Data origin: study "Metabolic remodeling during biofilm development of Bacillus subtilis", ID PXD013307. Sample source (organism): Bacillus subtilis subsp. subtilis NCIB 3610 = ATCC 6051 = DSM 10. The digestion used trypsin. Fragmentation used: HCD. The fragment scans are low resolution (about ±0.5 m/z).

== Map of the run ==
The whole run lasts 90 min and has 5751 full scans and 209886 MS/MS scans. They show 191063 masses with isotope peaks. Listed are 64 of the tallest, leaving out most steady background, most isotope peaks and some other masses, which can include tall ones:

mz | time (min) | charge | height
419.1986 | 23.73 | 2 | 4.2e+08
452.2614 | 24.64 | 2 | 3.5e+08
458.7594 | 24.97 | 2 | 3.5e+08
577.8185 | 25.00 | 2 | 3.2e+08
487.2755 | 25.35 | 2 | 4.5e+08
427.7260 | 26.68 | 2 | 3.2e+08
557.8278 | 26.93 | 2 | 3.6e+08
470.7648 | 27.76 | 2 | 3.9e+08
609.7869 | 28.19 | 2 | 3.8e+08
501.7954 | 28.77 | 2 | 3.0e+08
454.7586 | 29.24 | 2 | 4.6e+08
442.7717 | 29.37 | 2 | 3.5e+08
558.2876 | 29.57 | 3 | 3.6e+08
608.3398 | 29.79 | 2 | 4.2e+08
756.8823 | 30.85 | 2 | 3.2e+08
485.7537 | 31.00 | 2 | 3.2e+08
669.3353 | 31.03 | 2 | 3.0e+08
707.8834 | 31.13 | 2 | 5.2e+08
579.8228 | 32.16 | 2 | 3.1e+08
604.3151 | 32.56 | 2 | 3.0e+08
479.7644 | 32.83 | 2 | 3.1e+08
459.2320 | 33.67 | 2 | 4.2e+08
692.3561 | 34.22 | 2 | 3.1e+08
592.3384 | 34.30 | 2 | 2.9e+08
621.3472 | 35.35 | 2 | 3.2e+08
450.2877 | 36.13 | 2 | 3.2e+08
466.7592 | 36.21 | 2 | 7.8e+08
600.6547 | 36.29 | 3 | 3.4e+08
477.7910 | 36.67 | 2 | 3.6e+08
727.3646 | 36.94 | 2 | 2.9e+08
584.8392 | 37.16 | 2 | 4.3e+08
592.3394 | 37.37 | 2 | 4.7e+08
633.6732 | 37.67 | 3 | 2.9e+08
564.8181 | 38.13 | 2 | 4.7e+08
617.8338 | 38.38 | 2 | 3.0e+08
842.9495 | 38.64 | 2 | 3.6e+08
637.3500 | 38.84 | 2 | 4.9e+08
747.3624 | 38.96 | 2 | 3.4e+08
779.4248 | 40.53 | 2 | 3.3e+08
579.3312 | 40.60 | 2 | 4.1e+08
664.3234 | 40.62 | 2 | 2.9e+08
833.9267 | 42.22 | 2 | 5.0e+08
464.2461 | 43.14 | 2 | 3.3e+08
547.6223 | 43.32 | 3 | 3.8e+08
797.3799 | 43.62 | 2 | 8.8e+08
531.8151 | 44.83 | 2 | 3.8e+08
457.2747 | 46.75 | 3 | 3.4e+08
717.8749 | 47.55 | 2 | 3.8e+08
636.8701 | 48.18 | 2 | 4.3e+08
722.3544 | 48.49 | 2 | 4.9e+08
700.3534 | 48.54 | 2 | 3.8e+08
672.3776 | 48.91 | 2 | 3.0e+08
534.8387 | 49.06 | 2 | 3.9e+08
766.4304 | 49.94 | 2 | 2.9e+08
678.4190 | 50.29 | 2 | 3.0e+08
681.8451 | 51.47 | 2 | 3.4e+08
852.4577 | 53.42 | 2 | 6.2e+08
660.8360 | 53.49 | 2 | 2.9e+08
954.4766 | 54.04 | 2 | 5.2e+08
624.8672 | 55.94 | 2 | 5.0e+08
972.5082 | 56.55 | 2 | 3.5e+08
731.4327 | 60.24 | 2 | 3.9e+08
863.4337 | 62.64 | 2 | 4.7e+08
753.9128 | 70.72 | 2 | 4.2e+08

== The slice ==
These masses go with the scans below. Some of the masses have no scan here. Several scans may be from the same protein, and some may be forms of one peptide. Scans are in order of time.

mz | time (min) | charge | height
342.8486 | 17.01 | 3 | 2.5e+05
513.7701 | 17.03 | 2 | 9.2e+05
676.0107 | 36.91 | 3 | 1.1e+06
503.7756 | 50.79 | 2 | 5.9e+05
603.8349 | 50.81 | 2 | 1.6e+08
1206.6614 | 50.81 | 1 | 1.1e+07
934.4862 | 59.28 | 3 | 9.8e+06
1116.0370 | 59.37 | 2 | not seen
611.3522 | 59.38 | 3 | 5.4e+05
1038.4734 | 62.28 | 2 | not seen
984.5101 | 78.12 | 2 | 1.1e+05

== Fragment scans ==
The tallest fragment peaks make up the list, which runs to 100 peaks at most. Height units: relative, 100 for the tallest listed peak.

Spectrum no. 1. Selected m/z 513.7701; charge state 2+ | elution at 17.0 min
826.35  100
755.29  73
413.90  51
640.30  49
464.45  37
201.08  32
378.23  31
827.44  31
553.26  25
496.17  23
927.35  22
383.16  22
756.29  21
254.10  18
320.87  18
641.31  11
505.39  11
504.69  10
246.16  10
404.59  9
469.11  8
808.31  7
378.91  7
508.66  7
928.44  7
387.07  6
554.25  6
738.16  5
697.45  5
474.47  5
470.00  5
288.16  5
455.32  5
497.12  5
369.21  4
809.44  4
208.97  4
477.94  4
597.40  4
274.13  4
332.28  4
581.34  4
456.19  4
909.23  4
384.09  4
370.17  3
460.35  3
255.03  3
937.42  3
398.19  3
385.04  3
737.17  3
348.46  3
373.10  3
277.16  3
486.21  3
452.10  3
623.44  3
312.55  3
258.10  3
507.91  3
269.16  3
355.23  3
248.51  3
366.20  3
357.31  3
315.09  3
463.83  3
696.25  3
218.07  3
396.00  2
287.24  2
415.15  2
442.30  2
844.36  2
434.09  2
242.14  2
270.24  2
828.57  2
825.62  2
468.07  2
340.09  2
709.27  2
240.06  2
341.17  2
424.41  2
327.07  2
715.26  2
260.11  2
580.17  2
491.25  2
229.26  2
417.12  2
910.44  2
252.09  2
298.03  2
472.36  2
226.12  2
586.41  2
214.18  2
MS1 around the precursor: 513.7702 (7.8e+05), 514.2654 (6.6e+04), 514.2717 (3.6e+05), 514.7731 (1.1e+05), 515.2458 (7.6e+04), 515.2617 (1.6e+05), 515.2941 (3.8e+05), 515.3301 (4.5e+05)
Fragment assignments: y2 = 246.16, y3 = 383.16, y4 = 496.17, y5 = 553.26, y6 = 640.30, y6 2+ = 320.87, y7 = 755.29, y7 2+ = 378.23, y8 = 826.35, y8 2+ = 413.90, y9 = 927.35, y9 2+ = 464.45, b2 = 201.08, b4 = 387.07, y8-H2O = 808.31, b3-H2O = 254.10, precursor-H2O 2+ = 504.69, y3 iso1 = 384.09, y4 iso1 = 497.12, y5 iso1 = 554.25, y6 iso1 = 641.31, y7 iso1 = 756.29, y8-H2O iso1 = 809.44, y8 iso1 = 827.44, y9 iso1 = 928.44
Hits:
#1 VTADSGIHAR - very strong
Source protein: Phosphocarrier protein HPr (ptsH, P08877)

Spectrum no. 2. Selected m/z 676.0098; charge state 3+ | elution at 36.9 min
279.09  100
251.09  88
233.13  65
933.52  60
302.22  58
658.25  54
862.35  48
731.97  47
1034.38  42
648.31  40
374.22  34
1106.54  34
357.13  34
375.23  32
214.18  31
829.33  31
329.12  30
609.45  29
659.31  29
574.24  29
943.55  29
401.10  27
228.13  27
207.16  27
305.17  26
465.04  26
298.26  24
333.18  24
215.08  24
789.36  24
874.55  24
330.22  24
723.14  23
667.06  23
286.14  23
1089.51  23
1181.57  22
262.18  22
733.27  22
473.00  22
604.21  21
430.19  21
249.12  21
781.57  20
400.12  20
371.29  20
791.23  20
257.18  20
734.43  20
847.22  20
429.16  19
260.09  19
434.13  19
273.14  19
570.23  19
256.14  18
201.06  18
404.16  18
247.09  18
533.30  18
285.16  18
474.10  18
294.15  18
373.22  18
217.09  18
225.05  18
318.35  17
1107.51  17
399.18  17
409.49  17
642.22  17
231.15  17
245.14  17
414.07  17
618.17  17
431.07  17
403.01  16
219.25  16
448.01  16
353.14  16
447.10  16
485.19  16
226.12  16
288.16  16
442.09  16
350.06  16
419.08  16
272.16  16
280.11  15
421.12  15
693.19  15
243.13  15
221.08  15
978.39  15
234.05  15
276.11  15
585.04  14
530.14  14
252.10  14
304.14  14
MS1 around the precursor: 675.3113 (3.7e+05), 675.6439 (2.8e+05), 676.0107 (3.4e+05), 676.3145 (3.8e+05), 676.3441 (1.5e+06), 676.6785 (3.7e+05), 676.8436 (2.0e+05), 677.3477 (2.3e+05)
Fragment assignments: y2 = 260.09, y3 = 374.22, y5 = 574.24, y7 = 829.33, y8 = 943.55, y9 = 1106.54, y12 2+ = 731.97, y13 2+ = 781.57, y15 2+ = 874.55, b2 = 279.09, b3 = 350.06, b4 = 465.04, b7 = 791.23, y2-NH3 = 243.13, y3-NH3 = 357.13, b4-H2O = 447.10, a2 = 251.09, y9 iso1 = 1107.51
Hits:
#1 YDADVNLEYNGK(but)TVNLK - weak
Source protein: Phosphocarrier protein HPr (ptsH, P08877), if the peptide is right

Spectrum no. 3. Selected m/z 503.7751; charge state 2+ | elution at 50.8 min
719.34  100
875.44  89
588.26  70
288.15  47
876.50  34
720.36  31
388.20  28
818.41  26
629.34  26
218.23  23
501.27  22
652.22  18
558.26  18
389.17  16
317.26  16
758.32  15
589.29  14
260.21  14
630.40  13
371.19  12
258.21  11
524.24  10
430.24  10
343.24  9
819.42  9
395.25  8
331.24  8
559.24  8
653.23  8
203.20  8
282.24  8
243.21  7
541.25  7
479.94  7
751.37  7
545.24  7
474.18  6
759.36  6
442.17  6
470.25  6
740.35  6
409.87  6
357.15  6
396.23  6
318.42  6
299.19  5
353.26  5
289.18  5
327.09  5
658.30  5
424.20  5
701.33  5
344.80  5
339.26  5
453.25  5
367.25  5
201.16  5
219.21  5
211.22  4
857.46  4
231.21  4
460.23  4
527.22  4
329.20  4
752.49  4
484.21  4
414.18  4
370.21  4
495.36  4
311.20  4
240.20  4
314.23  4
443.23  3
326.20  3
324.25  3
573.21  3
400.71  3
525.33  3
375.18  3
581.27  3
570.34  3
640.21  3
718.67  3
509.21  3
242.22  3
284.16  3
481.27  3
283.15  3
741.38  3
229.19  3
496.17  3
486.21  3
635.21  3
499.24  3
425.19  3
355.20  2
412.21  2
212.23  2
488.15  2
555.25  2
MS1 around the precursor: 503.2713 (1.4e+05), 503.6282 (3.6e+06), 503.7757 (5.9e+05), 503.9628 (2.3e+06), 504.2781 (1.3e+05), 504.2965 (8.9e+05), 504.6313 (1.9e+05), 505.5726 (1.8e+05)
Fragment assignments: y2 = 218.23, y3 = 331.24, y4 = 388.20, y5 = 501.27, y6 = 588.26, y7 = 719.34, y8 = 818.41, y9 = 875.44, b3 = 288.15, y4-H2O = 370.21, y4-NH3 = 371.19, y5-NH3 = 484.21, y6-H2O = 570.34, y7-H2O = 701.33, y9-H2O = 857.46, b5-H2O = 488.15, b7-H2O = 658.30, a3 = 260.21, y6 iso1 = 589.29, y7 iso1 = 720.36, y8 iso1 = 819.42, y9 iso1 = 876.50
Hits:
#1 MGVMSLGIAK - very strong
Source protein: Phosphocarrier protein HPr (ptsH, P08877)

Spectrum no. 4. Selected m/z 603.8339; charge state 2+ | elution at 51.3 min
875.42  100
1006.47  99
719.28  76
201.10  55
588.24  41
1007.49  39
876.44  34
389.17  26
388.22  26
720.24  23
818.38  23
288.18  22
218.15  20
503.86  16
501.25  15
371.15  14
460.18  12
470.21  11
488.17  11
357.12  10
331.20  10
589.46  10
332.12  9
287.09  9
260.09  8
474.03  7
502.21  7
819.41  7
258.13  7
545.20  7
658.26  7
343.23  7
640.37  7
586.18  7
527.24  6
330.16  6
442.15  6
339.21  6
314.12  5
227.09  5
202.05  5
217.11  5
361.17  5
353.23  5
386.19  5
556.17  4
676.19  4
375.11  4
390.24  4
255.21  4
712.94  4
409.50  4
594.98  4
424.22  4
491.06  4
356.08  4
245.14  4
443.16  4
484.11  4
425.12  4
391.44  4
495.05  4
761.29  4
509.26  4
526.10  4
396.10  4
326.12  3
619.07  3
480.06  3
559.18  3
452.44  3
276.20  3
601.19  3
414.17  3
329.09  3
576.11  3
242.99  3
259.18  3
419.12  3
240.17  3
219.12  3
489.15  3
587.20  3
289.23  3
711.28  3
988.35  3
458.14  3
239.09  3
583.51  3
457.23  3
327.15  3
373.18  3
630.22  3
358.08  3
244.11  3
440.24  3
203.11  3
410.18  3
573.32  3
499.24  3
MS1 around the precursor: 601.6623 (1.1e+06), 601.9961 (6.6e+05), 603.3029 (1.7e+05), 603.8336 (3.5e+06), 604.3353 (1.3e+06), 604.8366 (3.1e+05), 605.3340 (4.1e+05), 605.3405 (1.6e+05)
Against scan 3, this peptide measures about 200.12 Da heavier. The two peak together, so the shorter may have broken off the longer in the ion source. Shared peaks include scan 3's y2, y3, y4, y5, y6, y7, y8 and y9. Moved by the same mass: scan 3's b3 to 488.17 (b5 here).
Fragment assignments: y2 = 218.15, y3 = 331.20, y4 = 388.22, y5 = 501.25, y6 = 588.24, y7 = 719.28, y8 = 818.38, y9 = 875.42, y10 = 1006.47, y10 2+ = 503.86, b2 = 201.10, b3 = 332.12, b4 = 389.17, b5 = 488.17, b5-H2O = 470.21, b6-H2O = 601.19, a4 = 361.17, a5 = 460.18, b4-H2O or y4-NH3 = 371.15, b4 iso1 = 390.24, b5 iso1 = 489.15, y7 iso1 = 720.24, y10 iso1 = 1007.49
Hits:
#1 SIMGVMSLGIAK - very strong
Source protein: Phosphocarrier protein HPr (ptsH, P08877)

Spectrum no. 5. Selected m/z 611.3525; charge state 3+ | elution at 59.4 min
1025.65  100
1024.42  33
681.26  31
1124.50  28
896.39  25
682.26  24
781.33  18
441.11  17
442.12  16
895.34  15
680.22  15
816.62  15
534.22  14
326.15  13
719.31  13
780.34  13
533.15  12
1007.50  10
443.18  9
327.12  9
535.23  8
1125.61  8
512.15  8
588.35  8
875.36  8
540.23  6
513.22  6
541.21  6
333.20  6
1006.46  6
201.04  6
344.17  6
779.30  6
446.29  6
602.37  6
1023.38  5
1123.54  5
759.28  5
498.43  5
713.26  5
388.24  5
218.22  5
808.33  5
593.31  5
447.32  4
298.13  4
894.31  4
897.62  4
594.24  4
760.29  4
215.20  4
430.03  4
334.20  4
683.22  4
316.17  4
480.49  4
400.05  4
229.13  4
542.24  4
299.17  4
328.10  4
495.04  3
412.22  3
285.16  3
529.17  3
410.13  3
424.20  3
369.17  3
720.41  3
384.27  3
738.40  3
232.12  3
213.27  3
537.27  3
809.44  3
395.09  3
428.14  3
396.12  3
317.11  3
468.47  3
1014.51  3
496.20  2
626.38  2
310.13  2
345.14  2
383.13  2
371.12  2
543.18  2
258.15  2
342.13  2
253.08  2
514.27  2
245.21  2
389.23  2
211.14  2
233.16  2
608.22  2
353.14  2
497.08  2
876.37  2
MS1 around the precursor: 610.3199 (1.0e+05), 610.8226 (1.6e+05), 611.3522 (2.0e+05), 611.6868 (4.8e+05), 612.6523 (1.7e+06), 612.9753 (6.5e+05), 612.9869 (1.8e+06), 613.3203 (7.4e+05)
Fragment assignments: y2 = 218.22, y4 = 388.24, y6 = 588.35, y7 = 719.31, y9 = 875.36, y10 = 1006.46, y15 2+ = 816.62, b4 = 428.14, b5 = 626.38, b6 = 713.26, b9 = 1014.51, y7 iso1 = 720.41, y9 iso1 = 876.37
Hits:
#1 TVNLK(but)SIMGVMSLGIAK - very weak
Source protein: Phosphocarrier protein HPr (ptsH, P08877), if the peptide is right

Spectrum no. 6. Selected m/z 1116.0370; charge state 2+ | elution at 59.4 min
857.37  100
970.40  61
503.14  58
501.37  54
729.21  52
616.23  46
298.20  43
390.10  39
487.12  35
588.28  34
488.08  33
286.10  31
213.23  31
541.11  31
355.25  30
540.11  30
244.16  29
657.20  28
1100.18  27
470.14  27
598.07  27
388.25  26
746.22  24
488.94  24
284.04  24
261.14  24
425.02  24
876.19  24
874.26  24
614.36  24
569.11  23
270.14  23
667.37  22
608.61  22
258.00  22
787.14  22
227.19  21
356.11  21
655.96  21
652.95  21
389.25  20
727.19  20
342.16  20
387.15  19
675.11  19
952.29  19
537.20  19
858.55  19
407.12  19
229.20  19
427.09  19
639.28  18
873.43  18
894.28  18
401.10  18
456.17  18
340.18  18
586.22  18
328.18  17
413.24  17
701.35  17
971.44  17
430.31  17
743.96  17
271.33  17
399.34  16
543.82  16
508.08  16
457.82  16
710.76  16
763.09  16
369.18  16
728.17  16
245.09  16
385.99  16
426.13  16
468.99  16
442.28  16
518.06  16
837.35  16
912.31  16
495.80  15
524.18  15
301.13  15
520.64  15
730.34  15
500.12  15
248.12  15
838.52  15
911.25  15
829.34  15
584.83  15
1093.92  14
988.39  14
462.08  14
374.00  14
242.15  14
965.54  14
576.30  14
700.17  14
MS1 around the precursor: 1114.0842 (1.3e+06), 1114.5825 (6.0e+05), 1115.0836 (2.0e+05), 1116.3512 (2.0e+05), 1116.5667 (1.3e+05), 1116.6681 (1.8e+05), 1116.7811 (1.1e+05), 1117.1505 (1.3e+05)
Fragment assignments: no ion series assigned
Hits: none found

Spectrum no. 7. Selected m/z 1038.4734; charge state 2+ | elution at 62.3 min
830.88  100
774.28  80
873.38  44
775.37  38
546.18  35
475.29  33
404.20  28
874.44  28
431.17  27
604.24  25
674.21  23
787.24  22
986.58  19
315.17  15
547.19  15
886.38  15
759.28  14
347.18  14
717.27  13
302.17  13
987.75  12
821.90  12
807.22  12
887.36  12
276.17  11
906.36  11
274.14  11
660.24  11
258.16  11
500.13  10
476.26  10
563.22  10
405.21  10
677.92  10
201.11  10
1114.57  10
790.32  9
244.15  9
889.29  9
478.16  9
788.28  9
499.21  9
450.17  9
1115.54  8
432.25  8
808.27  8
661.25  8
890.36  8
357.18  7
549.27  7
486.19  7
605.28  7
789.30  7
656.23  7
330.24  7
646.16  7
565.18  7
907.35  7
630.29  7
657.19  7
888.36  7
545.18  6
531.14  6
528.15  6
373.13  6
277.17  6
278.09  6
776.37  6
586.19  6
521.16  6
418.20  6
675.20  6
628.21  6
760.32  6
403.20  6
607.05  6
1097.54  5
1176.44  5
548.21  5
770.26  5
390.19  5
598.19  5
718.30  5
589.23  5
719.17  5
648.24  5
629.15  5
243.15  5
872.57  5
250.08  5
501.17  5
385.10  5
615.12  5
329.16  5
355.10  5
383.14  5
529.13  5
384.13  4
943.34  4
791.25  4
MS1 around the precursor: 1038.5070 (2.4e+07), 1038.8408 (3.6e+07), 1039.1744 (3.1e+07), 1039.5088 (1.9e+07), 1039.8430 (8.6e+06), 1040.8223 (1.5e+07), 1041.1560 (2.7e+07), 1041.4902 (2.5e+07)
Fragment assignments: no ion series assigned
Hits: not identified

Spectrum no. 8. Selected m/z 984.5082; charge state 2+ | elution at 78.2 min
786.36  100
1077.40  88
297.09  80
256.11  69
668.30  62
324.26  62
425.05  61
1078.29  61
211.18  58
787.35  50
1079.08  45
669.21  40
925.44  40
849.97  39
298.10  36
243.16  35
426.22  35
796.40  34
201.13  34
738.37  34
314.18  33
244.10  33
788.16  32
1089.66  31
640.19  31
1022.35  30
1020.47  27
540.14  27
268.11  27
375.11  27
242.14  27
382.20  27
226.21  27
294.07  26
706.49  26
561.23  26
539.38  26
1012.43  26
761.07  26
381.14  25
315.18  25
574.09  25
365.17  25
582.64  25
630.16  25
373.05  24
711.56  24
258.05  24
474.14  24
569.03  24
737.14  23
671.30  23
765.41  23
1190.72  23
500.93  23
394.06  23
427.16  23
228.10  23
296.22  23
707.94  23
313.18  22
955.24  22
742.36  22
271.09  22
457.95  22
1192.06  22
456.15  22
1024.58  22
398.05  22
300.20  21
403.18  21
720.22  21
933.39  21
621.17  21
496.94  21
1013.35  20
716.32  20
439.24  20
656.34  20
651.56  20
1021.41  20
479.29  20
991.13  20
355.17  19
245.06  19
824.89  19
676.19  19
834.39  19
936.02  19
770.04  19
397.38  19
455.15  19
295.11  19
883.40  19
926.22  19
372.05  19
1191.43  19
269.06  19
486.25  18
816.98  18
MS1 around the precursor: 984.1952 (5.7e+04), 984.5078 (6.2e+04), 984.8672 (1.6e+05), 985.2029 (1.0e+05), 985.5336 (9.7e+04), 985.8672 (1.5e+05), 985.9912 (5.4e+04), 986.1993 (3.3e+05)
Fragment assignments: no ion series assigned
Hits: unassigned

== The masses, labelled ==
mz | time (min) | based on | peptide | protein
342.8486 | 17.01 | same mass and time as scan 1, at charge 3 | VTADSGIHAR | ptsH
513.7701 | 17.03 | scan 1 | VTADSGIHAR | ptsH
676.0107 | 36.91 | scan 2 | YDADVNLEYNGK(but)TVNLK (only a guess) | ptsH, if the peptide is right
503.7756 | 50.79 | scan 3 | MGVMSLGIAK | ptsH
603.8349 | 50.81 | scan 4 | SIMGVMSLGIAK | ptsH
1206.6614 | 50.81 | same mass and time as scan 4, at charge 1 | SIMGVMSLGIAK | ptsH
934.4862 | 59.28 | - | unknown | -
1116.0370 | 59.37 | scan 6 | unknown | -
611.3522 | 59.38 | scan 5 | TVNLK(but)SIMGVMSLGIAK (only a guess) | ptsH, if the peptide is right
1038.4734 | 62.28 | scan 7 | unknown | -
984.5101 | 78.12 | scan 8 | unknown | -

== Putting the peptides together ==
- Scans 1, 3 and 4: 3 peptides of Phosphocarrier protein HPr (ptsH, P08877). These scans cover residues 8-17 and 46-57 of its 88 residues. Scans 2 and 5 may belong here too.